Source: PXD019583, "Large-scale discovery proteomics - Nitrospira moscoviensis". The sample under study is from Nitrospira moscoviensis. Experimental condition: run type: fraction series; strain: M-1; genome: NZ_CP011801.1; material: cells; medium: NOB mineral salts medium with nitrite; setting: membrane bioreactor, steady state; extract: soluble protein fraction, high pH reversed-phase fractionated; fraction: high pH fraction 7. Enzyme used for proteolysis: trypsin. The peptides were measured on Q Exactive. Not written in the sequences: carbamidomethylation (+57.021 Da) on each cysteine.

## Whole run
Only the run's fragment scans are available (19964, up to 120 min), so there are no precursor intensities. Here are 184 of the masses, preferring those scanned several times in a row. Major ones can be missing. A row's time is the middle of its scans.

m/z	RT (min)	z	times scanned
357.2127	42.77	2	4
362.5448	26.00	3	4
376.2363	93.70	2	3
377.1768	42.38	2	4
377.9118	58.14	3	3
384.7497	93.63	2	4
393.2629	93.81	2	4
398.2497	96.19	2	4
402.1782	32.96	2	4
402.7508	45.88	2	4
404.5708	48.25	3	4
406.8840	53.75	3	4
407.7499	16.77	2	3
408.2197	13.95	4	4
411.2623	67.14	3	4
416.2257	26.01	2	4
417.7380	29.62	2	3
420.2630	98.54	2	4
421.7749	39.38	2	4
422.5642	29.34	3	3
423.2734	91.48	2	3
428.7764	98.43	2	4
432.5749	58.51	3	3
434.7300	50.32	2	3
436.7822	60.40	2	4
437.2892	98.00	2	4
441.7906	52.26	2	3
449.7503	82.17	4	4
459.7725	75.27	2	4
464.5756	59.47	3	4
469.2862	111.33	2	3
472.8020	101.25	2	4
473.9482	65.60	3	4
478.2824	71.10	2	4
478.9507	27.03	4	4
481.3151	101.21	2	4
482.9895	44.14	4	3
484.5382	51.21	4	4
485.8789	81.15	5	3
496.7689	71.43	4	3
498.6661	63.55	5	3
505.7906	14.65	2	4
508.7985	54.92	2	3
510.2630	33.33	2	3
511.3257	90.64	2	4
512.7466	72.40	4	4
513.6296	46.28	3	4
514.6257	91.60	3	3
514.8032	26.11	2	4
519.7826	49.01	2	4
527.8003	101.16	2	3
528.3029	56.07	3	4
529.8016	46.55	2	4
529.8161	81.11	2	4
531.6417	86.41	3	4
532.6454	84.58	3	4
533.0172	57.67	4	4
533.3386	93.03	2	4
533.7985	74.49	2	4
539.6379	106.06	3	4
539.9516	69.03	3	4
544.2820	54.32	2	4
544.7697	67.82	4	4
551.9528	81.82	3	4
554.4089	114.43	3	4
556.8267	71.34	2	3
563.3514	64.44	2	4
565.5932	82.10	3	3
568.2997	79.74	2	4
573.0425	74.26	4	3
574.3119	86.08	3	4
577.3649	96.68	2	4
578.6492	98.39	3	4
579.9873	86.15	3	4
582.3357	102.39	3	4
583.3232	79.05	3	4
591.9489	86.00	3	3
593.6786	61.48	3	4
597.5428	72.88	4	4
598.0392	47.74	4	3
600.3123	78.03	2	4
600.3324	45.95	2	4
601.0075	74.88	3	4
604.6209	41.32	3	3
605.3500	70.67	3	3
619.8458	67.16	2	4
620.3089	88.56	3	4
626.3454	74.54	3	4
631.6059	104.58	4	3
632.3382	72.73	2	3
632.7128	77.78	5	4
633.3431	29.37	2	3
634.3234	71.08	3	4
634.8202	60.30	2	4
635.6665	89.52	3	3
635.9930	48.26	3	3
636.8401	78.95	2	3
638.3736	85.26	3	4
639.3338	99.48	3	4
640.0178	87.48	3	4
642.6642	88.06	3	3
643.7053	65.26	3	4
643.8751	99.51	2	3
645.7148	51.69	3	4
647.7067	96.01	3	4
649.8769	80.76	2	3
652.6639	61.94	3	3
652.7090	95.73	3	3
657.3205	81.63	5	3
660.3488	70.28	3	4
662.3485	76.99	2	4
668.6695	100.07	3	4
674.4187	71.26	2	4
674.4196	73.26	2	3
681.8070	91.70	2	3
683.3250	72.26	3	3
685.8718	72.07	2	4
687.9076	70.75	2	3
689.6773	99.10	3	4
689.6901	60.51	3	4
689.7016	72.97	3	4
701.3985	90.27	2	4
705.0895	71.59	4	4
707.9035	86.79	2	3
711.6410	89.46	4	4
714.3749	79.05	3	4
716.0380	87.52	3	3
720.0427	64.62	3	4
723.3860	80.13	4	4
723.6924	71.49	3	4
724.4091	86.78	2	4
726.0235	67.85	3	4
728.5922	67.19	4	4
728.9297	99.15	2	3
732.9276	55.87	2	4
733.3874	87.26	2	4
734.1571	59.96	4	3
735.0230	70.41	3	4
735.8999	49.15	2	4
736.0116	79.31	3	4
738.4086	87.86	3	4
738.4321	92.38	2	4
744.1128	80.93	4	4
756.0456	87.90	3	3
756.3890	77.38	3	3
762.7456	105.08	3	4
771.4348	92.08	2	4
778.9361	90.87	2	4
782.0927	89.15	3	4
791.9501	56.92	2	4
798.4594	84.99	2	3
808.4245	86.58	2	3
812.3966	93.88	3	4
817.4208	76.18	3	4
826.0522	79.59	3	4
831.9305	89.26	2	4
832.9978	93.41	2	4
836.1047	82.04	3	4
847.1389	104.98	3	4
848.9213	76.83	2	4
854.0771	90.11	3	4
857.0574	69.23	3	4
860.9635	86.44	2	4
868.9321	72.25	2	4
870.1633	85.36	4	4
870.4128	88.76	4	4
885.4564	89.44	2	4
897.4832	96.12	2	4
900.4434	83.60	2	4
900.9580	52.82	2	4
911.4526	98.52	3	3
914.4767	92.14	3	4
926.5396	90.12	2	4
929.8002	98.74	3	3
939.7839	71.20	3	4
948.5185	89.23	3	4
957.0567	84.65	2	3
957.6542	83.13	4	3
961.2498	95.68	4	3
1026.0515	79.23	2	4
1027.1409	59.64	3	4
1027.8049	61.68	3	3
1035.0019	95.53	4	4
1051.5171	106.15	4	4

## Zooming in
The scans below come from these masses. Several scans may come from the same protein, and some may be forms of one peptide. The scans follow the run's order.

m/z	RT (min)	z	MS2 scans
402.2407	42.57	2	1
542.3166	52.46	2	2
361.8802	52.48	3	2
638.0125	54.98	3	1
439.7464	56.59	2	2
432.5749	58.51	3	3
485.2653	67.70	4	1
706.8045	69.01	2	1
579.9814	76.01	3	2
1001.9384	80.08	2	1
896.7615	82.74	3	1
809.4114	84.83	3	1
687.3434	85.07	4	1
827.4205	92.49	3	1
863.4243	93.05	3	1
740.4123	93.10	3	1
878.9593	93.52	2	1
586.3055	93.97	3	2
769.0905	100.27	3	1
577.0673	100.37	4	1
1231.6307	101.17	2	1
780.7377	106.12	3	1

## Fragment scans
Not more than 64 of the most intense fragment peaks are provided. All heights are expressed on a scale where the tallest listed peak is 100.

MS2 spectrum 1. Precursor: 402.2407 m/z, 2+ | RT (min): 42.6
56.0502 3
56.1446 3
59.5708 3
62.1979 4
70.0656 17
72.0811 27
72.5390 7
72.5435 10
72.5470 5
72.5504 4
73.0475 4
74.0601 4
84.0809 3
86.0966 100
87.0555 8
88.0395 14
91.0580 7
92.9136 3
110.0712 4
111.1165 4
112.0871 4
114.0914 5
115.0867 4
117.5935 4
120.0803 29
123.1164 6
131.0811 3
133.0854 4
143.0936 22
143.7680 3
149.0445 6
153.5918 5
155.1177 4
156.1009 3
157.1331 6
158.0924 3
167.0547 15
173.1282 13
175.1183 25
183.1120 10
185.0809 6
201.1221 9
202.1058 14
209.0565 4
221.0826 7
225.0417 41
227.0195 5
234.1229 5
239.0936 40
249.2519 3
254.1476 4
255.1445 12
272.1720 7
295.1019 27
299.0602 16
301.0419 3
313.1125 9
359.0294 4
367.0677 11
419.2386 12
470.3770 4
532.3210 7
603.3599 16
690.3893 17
ID: LSALFPR (prob. 99%)
Protein: UDP-N-acetylmuramate--L-alanine ligase (murC, A0A0K2G878)
Matched peaks: 70.0656 is immonium P; 86.0966 is immonium L/I; 112.0871 is immonium R-NH3; 120.0803 is immonium F; 158.0924 is y1-NH3; 173.1282 is a2; 175.1183 is y1; 183.1120 is b2-H2O; 201.1221 is b2; 254.1476 is b3-H2O; 255.1445 is y2-NH3; 272.1720 is y2; 419.2386 is y3; 603.3599 is y5; 690.3893 is y6

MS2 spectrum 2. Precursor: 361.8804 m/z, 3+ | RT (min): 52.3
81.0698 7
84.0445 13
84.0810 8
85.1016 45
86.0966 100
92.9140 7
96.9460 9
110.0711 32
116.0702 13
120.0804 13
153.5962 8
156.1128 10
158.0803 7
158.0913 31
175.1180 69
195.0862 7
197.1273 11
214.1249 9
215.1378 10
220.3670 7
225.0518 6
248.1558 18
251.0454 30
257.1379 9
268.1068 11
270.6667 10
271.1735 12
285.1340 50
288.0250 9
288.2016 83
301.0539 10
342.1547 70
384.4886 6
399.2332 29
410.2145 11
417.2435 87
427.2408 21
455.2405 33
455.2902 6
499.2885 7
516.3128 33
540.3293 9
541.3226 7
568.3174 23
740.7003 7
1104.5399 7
ID: FHGLLVELR (prob. 99%)
Protein: Response regulatory domain-containing protein (NITMOv2_4041, A0A0K2GHK2)
Matched peaks: 84.0445 is immonium E-H2O; 86.0966 is immonium L/I; 110.0711 is immonium H; 120.0804 is immonium F; 158.0913 is y1-NH3; 175.1180 is y1; 195.0862 is int(HG); 257.1379 is a2; 271.1735 is y2-NH3; 285.1340 is b2; 288.2016 is y2; 342.1547 is b3; 399.2332 is y3-H2O; 417.2435 is y3; 427.2408 is a4; 455.2405 is b4; 499.2885 is y4-NH3; 516.3128 is y4; 540.3293 is a5; 568.3174 is b5

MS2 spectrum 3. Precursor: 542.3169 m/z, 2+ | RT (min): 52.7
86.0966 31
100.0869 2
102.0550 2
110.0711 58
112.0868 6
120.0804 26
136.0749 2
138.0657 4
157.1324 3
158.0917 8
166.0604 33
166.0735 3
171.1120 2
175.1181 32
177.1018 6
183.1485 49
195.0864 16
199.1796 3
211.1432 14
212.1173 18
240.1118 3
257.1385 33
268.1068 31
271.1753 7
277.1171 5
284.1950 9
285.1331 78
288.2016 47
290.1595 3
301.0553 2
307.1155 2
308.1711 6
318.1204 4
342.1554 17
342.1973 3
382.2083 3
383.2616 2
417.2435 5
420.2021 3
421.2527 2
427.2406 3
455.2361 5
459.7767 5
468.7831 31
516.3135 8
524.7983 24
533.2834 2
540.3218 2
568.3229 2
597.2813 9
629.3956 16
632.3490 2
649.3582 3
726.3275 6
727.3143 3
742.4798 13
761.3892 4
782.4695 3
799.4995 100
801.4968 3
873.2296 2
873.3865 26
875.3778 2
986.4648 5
Same neutral mass as scan 2, in a different charge state and at about the same time. Shared peaks include scan 2's b2, b3, b4, b5, y1, y2, y3 and y4.
ID: FHGLLVELR (prob. 99%)
Protein: Response regulatory domain-containing protein (NITMOv2_4041, A0A0K2GHK2)
Matched peaks: 86.0966 is immonium L/I; 102.0550 is immonium E; 110.0711 is immonium H; 112.0868 is immonium R-NH3; 120.0804 is immonium F; 158.0917 is y1-NH3; 171.1120 is int(GL); 175.1181 is y1; 195.0864 is int(HG); 257.1385 is a2; 271.1753 is y2-NH3; 284.1950 is int(GLL); 285.1331 is b2; 288.2016 is y2; 308.1711 is int(HGL); 342.1554 is b3; 383.2616 is int(GLLV); 417.2435 is y3; 421.2527 is int(HGLL); 427.2406 is a4; 455.2361 is b4; 459.7767 is y8-H2O²⁺; 468.7831 is y8²⁺; 516.3135 is y4; 568.3229 is b5; 629.3956 is y5; 742.4798 is y6; 782.4695 is y7-NH3; 799.4995 is y7

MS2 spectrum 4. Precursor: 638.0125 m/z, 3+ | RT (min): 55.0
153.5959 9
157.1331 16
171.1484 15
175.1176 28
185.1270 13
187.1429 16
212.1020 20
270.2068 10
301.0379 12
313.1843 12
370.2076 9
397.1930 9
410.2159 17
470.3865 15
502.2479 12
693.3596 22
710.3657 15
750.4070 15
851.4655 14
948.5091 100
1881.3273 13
ID: LAQTITAAGHPSVTFIER (prob. 90%)
Protein: UDP-N-acetylmuramate--L-alanine ligase (murC, A0A0K2G878)
Matched peaks: 157.1331 is a2; 175.1176 is y1; 185.1270 is b2; 313.1843 is b3; 693.3596 is y13²⁺; 948.5091 is y8

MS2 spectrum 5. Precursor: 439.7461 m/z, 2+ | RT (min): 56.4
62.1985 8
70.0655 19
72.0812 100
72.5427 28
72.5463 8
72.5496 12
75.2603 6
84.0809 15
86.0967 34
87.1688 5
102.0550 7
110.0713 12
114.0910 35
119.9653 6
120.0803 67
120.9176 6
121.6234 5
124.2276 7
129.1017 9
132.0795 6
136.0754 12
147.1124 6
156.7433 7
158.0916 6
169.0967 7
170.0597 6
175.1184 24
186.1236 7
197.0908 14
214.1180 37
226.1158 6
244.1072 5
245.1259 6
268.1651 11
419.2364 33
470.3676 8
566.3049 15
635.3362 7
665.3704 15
ID: VNVFPFR (prob. 95%)
Protein: PilZ domain-containing protein (NITMOv2_0417, A0A0K2G7C0)
Matched peaks: 70.0655 is immonium P; 72.0812 is immonium V; 120.0803 is immonium F; 158.0916 is y1-NH3; 175.1184 is y1; 186.1236 is a2; 197.0908 is b2-NH3; 214.1180 is b2; 245.1259 is int(FP); 419.2364 is y3; 566.3049 is y4; 665.3704 is y5

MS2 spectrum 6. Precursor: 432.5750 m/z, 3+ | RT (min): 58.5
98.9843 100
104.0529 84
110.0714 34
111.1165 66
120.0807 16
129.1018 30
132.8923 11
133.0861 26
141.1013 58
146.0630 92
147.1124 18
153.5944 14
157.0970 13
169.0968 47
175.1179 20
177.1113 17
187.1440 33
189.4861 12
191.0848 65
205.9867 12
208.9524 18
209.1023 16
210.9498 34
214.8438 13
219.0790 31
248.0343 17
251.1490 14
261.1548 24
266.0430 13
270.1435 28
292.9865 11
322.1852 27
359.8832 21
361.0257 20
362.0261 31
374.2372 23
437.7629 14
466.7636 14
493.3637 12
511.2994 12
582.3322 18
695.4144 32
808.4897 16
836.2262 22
ID: MSPATLLAHLNK (prob. 99%)
Protein: Argininosuccinate synthase (argG, A0A0K2G8A9)
Matched peaks: 104.0529 is immonium M; 110.0714 is immonium H; 129.1018 is y1-H2O; 147.1124 is y1; 191.0848 is a2; 219.0790 is b2; 261.1548 is y2; 270.1435 is int(PAT); 322.1852 is int(LAH); 359.8832 is y10³⁺; 374.2372 is y3; 511.2994 is y4; 582.3322 is y5; 695.4144 is y6; 808.4897 is y7

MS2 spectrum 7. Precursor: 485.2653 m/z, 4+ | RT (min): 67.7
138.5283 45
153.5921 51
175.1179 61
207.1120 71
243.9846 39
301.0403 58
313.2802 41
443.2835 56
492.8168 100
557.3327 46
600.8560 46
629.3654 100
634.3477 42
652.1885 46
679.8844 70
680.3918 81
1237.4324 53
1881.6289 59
ID: TPSFFTGSEVIKEAIRR (prob. 90%)
Protein: Pyruvate:ferredoxin oxidoreductase alpha subunit (porA, A0A0K2G8Q9)
Matched peaks: 175.1179 is y1; 443.2835 is y7²⁺; 492.8168 is y8²⁺; 557.3327 is y9²⁺; 600.8560 is y10²⁺; 629.3654 is y11²⁺; 679.8844 is y12²⁺; 680.3918 is y12²⁺+i

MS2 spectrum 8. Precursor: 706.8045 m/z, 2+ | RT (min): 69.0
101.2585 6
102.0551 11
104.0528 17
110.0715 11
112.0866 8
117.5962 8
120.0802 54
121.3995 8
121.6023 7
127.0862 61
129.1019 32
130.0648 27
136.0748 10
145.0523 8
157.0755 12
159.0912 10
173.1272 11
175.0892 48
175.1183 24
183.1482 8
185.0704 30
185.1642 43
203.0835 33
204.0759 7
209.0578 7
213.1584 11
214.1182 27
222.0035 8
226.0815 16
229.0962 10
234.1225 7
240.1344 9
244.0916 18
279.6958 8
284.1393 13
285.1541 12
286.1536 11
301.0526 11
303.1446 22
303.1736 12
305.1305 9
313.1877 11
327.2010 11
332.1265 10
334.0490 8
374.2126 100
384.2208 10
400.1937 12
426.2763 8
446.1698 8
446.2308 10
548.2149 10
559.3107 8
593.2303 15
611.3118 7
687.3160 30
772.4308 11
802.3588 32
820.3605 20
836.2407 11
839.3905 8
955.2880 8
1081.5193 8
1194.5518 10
ID: AMENFPM[Oxidation]W[Oxidation]AGAR (prob. 75%); AMENFP[Oxidation]M[Oxidation]WAGAR (prob. 15%)
Same sequence; the site is what is uncertain.
Protein: Pyruvate:ferredoxin oxidoreductase alpha subunit (porA, A0A0K2G8Q9)
Matched peaks for the first candidate: 102.0551 is immonium E; 104.0528 is immonium M; 112.0866 is immonium R-NH3; 120.0802 is immonium F; 159.0912 is immonium W; 175.0892 is a2; 175.1183 is y1; 185.0704 is b2-H2O; 203.0835 is b2; 286.1536 is y3-NH3; 303.1736 is y3; 332.1265 is b3; 374.2126 is y4; 446.1698 is b4; 593.2303 is b5; 820.3605 is y7

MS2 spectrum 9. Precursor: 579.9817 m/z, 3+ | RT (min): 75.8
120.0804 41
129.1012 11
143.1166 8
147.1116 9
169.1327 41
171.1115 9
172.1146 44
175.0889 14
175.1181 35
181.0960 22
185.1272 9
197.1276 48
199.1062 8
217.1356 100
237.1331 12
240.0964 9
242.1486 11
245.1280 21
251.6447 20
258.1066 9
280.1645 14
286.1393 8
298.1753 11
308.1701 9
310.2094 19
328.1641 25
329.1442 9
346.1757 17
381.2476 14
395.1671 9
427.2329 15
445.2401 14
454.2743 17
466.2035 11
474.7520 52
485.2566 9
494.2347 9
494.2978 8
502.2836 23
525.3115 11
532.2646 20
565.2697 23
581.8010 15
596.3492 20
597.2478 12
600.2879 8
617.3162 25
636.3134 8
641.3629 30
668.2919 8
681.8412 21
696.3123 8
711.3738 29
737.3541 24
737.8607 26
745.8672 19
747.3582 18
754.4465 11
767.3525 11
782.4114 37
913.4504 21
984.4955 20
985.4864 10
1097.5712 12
ID: FPTVPVIAMADAAHVAK (prob. 99%)
Protein: Response regulatory domain-containing protein (NITMOv2_4041, A0A0K2GHK2)
Matched peaks: 120.0804 is immonium F; 129.1012 is y1-H2O; 147.1116 is y1; 217.1356 is a2; 245.1280 is b2; 258.1066 is int(ADA); 280.1645 is int(PTV-H2O); 298.1753 is int(PTV); 308.1701 is int(AHV); 310.2094 is int(PVI); 328.1641 is b3-H2O; 329.1442 is int(ADAA); 346.1757 is b3; 381.2476 is int(PVIA); 395.1671 is int(DAAH); 427.2329 is b4-H2O; 445.2401 is b4; 454.2743 is y4; 494.2978 is int(PTVPV); 525.3115 is y5; 596.3492 is y6; 641.3629 is b6; 711.3738 is y7; 754.4465 is b7; 782.4114 is y8; 913.4504 is y9; 984.4955 is y10; 1097.5712 is y11

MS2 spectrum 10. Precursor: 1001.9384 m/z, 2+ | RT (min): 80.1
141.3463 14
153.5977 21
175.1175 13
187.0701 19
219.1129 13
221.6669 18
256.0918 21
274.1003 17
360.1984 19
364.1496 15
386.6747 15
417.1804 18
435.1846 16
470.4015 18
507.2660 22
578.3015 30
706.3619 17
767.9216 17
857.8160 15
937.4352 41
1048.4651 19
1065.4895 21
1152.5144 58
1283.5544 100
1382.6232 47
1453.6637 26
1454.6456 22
ID: GESEFAVMSQCAGAAFGGAR (prob. 99%)
Protein: Pyruvate:ferredoxin oxidoreductase alpha subunit (porA, A0A0K2G8Q9)
Matched peaks: 175.1175 is y1; 187.0701 is b2; 219.1129 is int(FA); 256.0918 is b3-H2O; 274.1003 is b3; 360.1984 is y4; 364.1496 is int(SEF); 435.1846 is int(SEFA); 507.2660 is y5; 578.3015 is y6; 706.3619 is y8; 937.4352 is y10; 1048.4651 is y11-NH3; 1065.4895 is y11; 1152.5144 is y12; 1283.5544 is y13; 1382.6232 is y14; 1453.6637 is y15

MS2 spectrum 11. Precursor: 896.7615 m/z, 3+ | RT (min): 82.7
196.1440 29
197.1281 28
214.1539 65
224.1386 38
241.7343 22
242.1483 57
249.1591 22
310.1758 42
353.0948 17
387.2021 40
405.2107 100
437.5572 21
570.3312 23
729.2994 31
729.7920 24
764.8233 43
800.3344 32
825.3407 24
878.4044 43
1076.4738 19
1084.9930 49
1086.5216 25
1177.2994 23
ID: QLYIPPGCAHGFCVTSEGAAFLYK with an M+2 precursor (prob. 60%)
Protein: dTDP-4-dehydrorhamnose 3,5-epimerase (rmlC, A0A0K2GIC6), if the peptide is right
Matched peaks: 214.1539 is a2; 224.1386 is b2-H2O; 242.1483 is b2; 310.1758 is y2; 387.2021 is b3-H2O; 405.2107 is b3; 570.3312 is y4; 1076.4738 is y20-NH3²⁺; 1084.9930 is y20²⁺

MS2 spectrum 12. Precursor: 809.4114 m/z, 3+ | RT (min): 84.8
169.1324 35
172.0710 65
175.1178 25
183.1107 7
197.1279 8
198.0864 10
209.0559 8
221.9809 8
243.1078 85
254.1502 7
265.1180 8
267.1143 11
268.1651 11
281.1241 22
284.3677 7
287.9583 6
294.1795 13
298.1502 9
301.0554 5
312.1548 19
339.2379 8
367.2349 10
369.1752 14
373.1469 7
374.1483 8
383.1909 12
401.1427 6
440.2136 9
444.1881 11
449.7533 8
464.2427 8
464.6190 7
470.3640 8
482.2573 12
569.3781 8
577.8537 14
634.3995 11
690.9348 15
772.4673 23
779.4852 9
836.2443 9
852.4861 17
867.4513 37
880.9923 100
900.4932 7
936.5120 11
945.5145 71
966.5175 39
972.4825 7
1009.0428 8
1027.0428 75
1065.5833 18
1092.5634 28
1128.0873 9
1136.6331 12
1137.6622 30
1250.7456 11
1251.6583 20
ID: GNAMYEGCYLLGTSIARPLIAR (prob. 99%)
Protein: Argininosuccinate synthase (argG, A0A0K2G8A9)
Matched peaks: 172.0710 is b2; 175.1178 is y1; 243.1078 is b3; 374.1483 is b4; 569.3781 is y5; 577.8537 is y11²⁺; 634.3995 is y12²⁺; 690.9348 is y13²⁺; 772.4673 is y14²⁺; 779.4852 is y7-NH3; 852.4861 is y15²⁺; 880.9923 is y16²⁺; 936.5120 is y17-H2O²⁺; 945.5145 is y17²⁺; 1027.0428 is y18²⁺; 1092.5634 is y19²⁺; 1128.0873 is y20²⁺; 1137.6622 is y11-NH3; 1250.7456 is y12-NH3

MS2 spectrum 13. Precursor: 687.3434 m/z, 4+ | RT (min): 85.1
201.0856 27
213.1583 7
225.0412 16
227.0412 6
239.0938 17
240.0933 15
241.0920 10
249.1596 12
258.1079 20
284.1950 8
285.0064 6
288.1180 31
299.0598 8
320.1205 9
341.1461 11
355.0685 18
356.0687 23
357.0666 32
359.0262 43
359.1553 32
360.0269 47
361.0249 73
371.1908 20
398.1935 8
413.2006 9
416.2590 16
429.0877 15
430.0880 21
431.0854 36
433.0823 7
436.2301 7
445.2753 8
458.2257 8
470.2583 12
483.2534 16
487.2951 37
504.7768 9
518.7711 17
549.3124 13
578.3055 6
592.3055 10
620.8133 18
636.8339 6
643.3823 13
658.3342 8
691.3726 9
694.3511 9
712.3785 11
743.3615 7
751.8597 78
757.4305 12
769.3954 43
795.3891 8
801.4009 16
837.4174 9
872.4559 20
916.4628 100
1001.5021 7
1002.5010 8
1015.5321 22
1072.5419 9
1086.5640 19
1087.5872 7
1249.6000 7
ID: RLLCDHLGAFGFDVAAEDNGVAGLAR with an M+2 precursor (prob. 99%)
Protein: Response regulatory domain-containing protein (NITMOv2_4041, A0A0K2GHK2)
Matched peaks: 371.1908 is int(VAAE); 398.1935 is b6²⁺; 416.2590 is y4; 483.2534 is b8²⁺; 487.2951 is y5; 518.7711 is b9²⁺; 592.3055 is b10²⁺; 620.8133 is b11²⁺; 643.3823 is y7; 658.3342 is b5; 694.3511 is b12²⁺; 743.3615 is b13-NH3²⁺; 751.8597 is b13²⁺; 757.4305 is y8; 795.3891 is b6; 801.4009 is b14²⁺; 872.4559 is y9; 1001.5021 is y10; 1002.5010 is y10+i; 1072.5419 is y11

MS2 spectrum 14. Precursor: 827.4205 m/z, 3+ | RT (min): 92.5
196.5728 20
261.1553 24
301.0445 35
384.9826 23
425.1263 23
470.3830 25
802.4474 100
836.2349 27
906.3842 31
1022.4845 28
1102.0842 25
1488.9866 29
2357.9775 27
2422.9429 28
ID: TTTTSM[Oxidation]VANVLAQGGLDPTMVIGGK with an M+2 precursor (prob. 55%)
Protein: UDP-N-acetylmuramate--L-alanine ligase (murC, A0A0K2G878), if the peptide is right
Matched peaks: 261.1553 is y3; 802.4474 is y8; 906.3842 is b9-NH3; 1022.4845 is b10

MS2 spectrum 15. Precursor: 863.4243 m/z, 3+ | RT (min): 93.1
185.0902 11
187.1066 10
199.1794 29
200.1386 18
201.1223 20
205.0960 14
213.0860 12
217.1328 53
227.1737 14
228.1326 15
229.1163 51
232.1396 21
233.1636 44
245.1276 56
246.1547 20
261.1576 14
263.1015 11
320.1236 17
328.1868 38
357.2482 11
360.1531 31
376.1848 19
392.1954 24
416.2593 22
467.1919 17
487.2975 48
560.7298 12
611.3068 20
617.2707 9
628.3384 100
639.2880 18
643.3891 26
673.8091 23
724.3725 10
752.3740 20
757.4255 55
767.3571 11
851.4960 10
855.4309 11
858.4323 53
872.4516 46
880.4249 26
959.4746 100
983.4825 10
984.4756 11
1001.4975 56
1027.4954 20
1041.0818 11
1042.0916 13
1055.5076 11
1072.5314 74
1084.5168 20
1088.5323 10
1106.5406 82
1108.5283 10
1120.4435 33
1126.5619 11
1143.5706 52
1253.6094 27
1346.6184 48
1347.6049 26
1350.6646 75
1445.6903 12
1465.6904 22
ID: LLCDHLGAFGFDVAAEDNGVAGLAR (prob. 99%)
Protein: Response regulatory domain-containing protein (NITMOv2_4041, A0A0K2GHK2)
Matched peaks: 199.1794 is a2; 227.1737 is b2; 228.1326 is int(GVA); 246.1547 is y2; 320.1236 is int(GFD); 416.2593 is y4; 467.1919 is int(FGFD); 487.2975 is y5; 639.2880 is b5; 643.3891 is y7; 673.8091 is b12²⁺; 724.3725 is a6; 752.3740 is b6; 757.4255 is y8; 855.4309 is y9-NH3; 872.4516 is y9; 880.4249 is b8; 983.4825 is y10-H2O; 984.4756 is y10-NH3; 1001.4975 is y10; 1027.4954 is b9; 1055.5076 is y11-NH3; 1072.5314 is y11; 1084.5168 is b10; 1143.5706 is y12; 1346.6184 is b12; 1445.6903 is b13

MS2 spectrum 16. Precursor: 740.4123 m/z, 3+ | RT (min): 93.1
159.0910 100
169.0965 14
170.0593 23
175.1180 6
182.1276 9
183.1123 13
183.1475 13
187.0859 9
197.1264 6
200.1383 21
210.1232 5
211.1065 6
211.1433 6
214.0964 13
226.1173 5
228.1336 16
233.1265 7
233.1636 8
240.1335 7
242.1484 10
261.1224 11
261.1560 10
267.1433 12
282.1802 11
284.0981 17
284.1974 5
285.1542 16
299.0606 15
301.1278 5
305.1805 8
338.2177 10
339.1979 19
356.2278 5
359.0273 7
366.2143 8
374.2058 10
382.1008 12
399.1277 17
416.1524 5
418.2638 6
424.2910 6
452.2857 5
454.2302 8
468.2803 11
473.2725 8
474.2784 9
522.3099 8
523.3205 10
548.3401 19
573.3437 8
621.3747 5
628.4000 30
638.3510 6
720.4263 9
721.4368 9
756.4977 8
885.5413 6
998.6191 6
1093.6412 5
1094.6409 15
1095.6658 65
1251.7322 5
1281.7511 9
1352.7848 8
ID: WNDPALGIAWPIEKPILSAK (prob. 99%)
Protein: dTDP-4-dehydrorhamnose 3,5-epimerase (rmlC, A0A0K2GIC6)
Matched peaks: 159.0910 is immonium W; 200.1383 is y2-H2O; 242.1484 is int(ALG); 282.1802 is int(PAL); 284.0981 is b2-NH3; 284.1974 is int(LGI); 301.1278 is b2; 305.1805 is y3; 399.1277 is b3-NH3; 416.1524 is b3; 418.2638 is y4; 452.2857 is int(PALGI); 468.2803 is int(PIEK); 523.3205 is int(PALGIA); 548.3401 is y10²⁺; 628.4000 is y6; 756.4977 is y7; 885.5413 is y8; 998.6191 is y9; 1095.6658 is y10; 1281.7511 is y11; 1352.7848 is y12

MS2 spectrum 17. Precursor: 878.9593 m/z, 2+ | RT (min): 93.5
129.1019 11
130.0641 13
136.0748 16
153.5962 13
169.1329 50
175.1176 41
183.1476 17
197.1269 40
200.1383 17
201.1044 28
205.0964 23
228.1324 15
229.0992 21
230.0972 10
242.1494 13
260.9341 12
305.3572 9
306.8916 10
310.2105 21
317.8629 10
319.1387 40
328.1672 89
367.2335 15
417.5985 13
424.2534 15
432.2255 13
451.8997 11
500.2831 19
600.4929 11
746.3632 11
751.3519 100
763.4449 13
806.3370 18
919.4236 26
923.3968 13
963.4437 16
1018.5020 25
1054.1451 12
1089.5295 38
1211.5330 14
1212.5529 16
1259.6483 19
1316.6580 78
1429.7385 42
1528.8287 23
ID: MPVLGGLAVLQEMNER (prob. 90%)
Protein: Response regulatory domain-containing protein (NITMOv2_4041, A0A0K2GHK2)
Matched peaks: 169.1329 is int(PV-CO); 175.1176 is y1; 197.1269 is int(PV); 201.1044 is a2; 228.1324 is int(LGG); 229.0992 is b2; 242.1494 is int(LQ); 310.2105 is int(PVL); 328.1672 is b3; 367.2335 is int(PVLG); 424.2534 is int(PVLGG); 806.3370 is y6; 919.4236 is y7; 1018.5020 is y8; 1089.5295 is y9; 1259.6483 is y11; 1316.6580 is y12; 1429.7385 is y13

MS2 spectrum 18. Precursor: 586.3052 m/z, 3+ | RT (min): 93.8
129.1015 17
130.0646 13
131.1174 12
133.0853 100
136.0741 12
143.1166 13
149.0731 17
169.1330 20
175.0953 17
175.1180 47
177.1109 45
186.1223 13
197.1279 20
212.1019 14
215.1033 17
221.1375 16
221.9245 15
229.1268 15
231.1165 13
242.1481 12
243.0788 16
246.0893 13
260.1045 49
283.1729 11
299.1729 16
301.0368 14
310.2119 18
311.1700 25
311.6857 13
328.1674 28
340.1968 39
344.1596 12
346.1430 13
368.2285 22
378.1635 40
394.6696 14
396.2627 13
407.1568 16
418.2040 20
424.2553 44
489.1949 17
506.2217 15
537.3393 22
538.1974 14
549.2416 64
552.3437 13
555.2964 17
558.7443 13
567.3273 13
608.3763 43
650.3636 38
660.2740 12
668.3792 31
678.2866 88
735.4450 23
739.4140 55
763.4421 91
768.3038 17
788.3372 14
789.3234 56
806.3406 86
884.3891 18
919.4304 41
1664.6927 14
Same neutral mass as scan 17, in a different charge state and at about the same time. Shared peaks include scan 17's b3, y1, y6 and y7.
ID: MPVLGGLAVLQEMNER (prob. 99%)
Protein: Response regulatory domain-containing protein (NITMOv2_4041, A0A0K2GHK2)
Matched peaks: 175.1180 is y1; 242.1481 is int(GLA); 299.1729 is int(GGLA); 310.2119 is int(PVL); 328.1674 is b3; 394.6696 is y6-H2O²⁺; 418.2040 is y3; 424.2553 is int(PVLGG); 537.3393 is int(PVLGGL); 549.2416 is y4; 555.2964 is b6; 650.3636 is b7-H2O; 660.2740 is y5-H2O; 668.3792 is b7; 678.2866 is y5; 739.4140 is b8; 788.3372 is y6-H2O; 789.3234 is y6-NH3; 806.3406 is y6; 919.4304 is y7

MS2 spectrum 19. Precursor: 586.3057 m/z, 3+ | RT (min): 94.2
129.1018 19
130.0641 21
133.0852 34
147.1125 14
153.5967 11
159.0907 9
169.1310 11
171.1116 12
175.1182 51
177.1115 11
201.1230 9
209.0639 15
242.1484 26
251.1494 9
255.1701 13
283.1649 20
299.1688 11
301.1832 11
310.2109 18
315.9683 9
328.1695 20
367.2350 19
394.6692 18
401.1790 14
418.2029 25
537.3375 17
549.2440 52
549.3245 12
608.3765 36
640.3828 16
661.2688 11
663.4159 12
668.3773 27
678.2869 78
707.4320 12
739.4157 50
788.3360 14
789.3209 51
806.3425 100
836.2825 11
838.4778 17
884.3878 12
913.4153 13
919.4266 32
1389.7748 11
Same precursor as scan 18 and at about the same time. Recurring here: scan 18's b7, b8, y1, y3, y4, y5, y6 and y7.
ID: MPVLGGLAVLQEMNER (prob. 99%)
Protein: Response regulatory domain-containing protein (NITMOv2_4041, A0A0K2GHK2)
Matched peaks: 171.1116 is int(LG); 175.1182 is y1; 242.1484 is int(LQ); 299.1688 is int(GGLA); 310.2109 is int(PVL); 328.1695 is b3; 367.2350 is int(PVLG); 394.6692 is y6-H2O²⁺; 401.1790 is y3-NH3; 418.2029 is y3; 537.3375 is int(PVLGGL); 549.2440 is y4; 640.3828 is a7; 668.3773 is b7; 678.2869 is y5; 739.4157 is b8; 788.3360 is y6-H2O; 789.3209 is y6-NH3; 806.3425 is y6; 838.4778 is b9; 919.4266 is y7

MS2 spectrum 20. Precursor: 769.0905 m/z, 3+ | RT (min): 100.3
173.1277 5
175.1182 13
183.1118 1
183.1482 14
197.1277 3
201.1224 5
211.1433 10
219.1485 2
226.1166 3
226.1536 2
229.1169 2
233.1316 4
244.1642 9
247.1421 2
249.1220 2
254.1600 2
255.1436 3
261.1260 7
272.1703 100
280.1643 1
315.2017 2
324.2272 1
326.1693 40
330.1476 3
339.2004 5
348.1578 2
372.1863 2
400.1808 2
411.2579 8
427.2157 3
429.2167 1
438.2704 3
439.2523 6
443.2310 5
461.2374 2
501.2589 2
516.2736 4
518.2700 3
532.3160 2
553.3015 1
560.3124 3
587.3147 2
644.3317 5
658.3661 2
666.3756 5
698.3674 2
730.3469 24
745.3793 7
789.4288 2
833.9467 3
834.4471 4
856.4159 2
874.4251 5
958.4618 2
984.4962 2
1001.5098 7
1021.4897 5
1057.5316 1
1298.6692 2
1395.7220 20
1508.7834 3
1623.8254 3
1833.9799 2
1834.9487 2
ID: VTPLDIPGALVIDPDVFRDPR (prob. 90%)
Protein: dTDP-4-dehydrorhamnose 3,5-epimerase (rmlC, A0A0K2GIC6)
Matched peaks: 173.1277 is a2; 175.1182 is y1; 183.1118 is b2-H2O; 201.1224 is b2; 226.1166 is int(PGA); 254.1600 is y2-H2O; 255.1436 is y2-NH3; 272.1703 is y2; 280.1643 is b3-H2O; 326.1693 is int(PLD); 339.2004 is int(IPGA); 411.2579 is b4; 427.2157 is int(TPLD); 438.2704 is int(PGALV); 439.2523 is int(PLDI); 501.2589 is y8²⁺; 518.2700 is int(DVFR); 730.3469 is int(PDVFRD); 789.4288 is y6; 833.9467 is y15²⁺; 834.4471 is y15²⁺+i; 1001.5098 is y8

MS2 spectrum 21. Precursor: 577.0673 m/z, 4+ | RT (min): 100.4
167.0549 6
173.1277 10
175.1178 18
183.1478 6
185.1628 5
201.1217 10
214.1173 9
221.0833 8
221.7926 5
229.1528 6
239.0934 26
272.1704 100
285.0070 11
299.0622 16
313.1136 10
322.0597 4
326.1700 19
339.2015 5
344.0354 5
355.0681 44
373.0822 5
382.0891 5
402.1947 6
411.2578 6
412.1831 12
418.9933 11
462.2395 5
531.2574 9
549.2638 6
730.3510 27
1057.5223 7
The same neutral mass as scan 20, at another charge and at about the same time. The peaks in common include scan 20's b2, b4, y1 and y2.
ID: VTPLDIPGALVIDPDVFRDPR (prob. 60%)
Protein: dTDP-4-dehydrorhamnose 3,5-epimerase (rmlC, A0A0K2GIC6), if the peptide is right
Matched peaks: 173.1277 is a2; 175.1178 is y1; 201.1217 is b2; 272.1704 is y2; 326.1700 is int(PLD); 339.2015 is int(IPGA); 411.2578 is b4; 730.3510 is int(PDVFRD)

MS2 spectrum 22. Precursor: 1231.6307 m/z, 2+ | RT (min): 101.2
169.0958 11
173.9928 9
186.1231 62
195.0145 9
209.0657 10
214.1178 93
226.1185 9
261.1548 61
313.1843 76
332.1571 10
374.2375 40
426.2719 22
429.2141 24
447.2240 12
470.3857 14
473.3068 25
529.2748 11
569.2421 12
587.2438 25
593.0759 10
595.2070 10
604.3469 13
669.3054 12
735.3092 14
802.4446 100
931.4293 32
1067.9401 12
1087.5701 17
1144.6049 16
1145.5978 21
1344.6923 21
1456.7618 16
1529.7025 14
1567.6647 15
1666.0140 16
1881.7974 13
ID: TTTTSMVANVLAQGGLDPTMVIGGK (prob. 90%)
Protein: UDP-N-acetylmuramate--L-alanine ligase (murC, A0A0K2G878)
Matched peaks: 186.1231 is y2-H2O; 261.1548 is y3; 313.1843 is int(LAQ); 374.2375 is y4; 429.2141 is int(PTMV); 473.3068 is y5; 604.3469 is y6; 802.4446 is y8; 1087.5701 is y11; 1144.6049 is y12; 1456.7618 is y15

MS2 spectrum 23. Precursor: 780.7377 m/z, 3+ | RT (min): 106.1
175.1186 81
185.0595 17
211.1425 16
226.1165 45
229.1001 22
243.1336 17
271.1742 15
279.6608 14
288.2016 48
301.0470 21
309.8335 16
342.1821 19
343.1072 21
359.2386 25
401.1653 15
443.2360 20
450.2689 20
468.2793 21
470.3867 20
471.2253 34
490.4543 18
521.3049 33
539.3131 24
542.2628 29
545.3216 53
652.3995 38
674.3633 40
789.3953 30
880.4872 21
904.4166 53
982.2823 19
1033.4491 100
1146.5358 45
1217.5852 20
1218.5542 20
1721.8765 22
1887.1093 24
ID: IGPSILAPMLEALEDDEWAIR with an M+1 precursor (prob. 98%)
Protein: HEAT repeat domain-containing protein (NITMOv2_4496, A0A0K2GIV2)
Matched peaks: 175.1186 is y1; 229.1001 is int(PM); 243.1336 is int(LE); 271.1742 is y2-NH3; 288.2016 is y2; 342.1821 is int(PML); 359.2386 is y3; 450.2689 is b5-H2O; 468.2793 is b5; 471.2253 is int(PMLE); 542.2628 is int(PMLEA); 545.3216 is y4; 652.3995 is b7; 674.3633 is y5; 789.3953 is y6; 880.4872 is b9; 904.4166 is y7; 1033.4491 is y8; 1146.5358 is y9; 1217.5852 is y10

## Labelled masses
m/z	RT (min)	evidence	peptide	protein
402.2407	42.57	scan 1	LSALFPR	murC
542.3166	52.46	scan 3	FHGLLVELR	Response regulatory domain-containing protein (A0A0K2GHK2)
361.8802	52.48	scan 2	FHGLLVELR	Response regulatory domain-containing protein (A0A0K2GHK2)
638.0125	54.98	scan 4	LAQTITAAGHPSVTFIER	murC
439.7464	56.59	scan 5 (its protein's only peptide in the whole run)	VNVFPFR	PilZ domain-containing protein (A0A0K2G7C0) (rests on one peptide)
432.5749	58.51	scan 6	MSPATLLAHLNK	argG
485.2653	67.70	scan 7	TPSFFTGSEVIKEAIRR	porA
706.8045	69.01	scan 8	AMENFPM[Oxidation]W[Oxidation]AGAR (site uncertain)	porA
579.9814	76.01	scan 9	FPTVPVIAMADAAHVAK	Response regulatory domain-containing protein (A0A0K2GHK2)
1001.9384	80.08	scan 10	GESEFAVMSQCAGAAFGGAR	porA
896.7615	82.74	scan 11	QLYIPPGCAHGFCVTSEGAAFLYK with an M+2 precursor (uncertain)	rmlC, if the peptide is right
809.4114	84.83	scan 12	GNAMYEGCYLLGTSIARPLIAR	argG
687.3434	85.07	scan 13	RLLCDHLGAFGFDVAAEDNGVAGLAR with an M+2 precursor	Response regulatory domain-containing protein (A0A0K2GHK2)
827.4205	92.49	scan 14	TTTTSM[Oxidation]VANVLAQGGLDPTMVIGGK with an M+2 precursor (uncertain)	murC, if the peptide is right
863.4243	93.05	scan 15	LLCDHLGAFGFDVAAEDNGVAGLAR	Response regulatory domain-containing protein (A0A0K2GHK2)
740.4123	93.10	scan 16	WNDPALGIAWPIEKPILSAK	rmlC
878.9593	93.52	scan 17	MPVLGGLAVLQEMNER	Response regulatory domain-containing protein (A0A0K2GHK2)
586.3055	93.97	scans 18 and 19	MPVLGGLAVLQEMNER	Response regulatory domain-containing protein (A0A0K2GHK2)
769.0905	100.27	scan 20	VTPLDIPGALVIDPDVFRDPR	rmlC
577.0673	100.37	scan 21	VTPLDIPGALVIDPDVFRDPR (uncertain)	rmlC, if the peptide is right
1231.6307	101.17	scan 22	TTTTSMVANVLAQGGLDPTMVIGGK	murC
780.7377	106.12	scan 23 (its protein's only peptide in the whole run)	IGPSILAPMLEALEDDEWAIR with an M+1 precursor	HEAT repeat domain-containing protein (A0A0K2GIV2) (rests on one peptide)

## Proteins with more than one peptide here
- Scans 1, 4 and 22: 3 peptides of UDP-N-acetylmuramate--L-alanine ligase (murC, A0A0K2G878). These scans cover residues 153-177, 257-263 and 441-458 of its 499 residues. Scan 14 may belong here too.
- Scans 2, 3, 9, 13, 15, 17, 18 and 19: 5 peptides of Response regulatory domain-containing protein (NITMOv2_4041, A0A0K2GHK2). These scans cover residues 71-96 and 106-147 of its 183 residues.
- Scans 6 and 12: 2 peptides of Argininosuccinate synthase (argG, A0A0K2G8A9). These scans cover residues 82-103 and 239-250 of its 404 residues.
- Scans 7, 8 and 10: 3 peptides of Pyruvate:ferredoxin oxidoreductase alpha subunit (porA, A0A0K2G8Q9). These scans cover residues 31-47, 83-102 and 115-126 of its 403 residues.
- Scans 16 and 20: 2 peptides of dTDP-4-dehydrorhamnose 3,5-epimerase (rmlC, A0A0K2GIC6). These scans cover residues 3-23 and 146-165 of its 190 residues. Scans 11 and 21 may belong here too.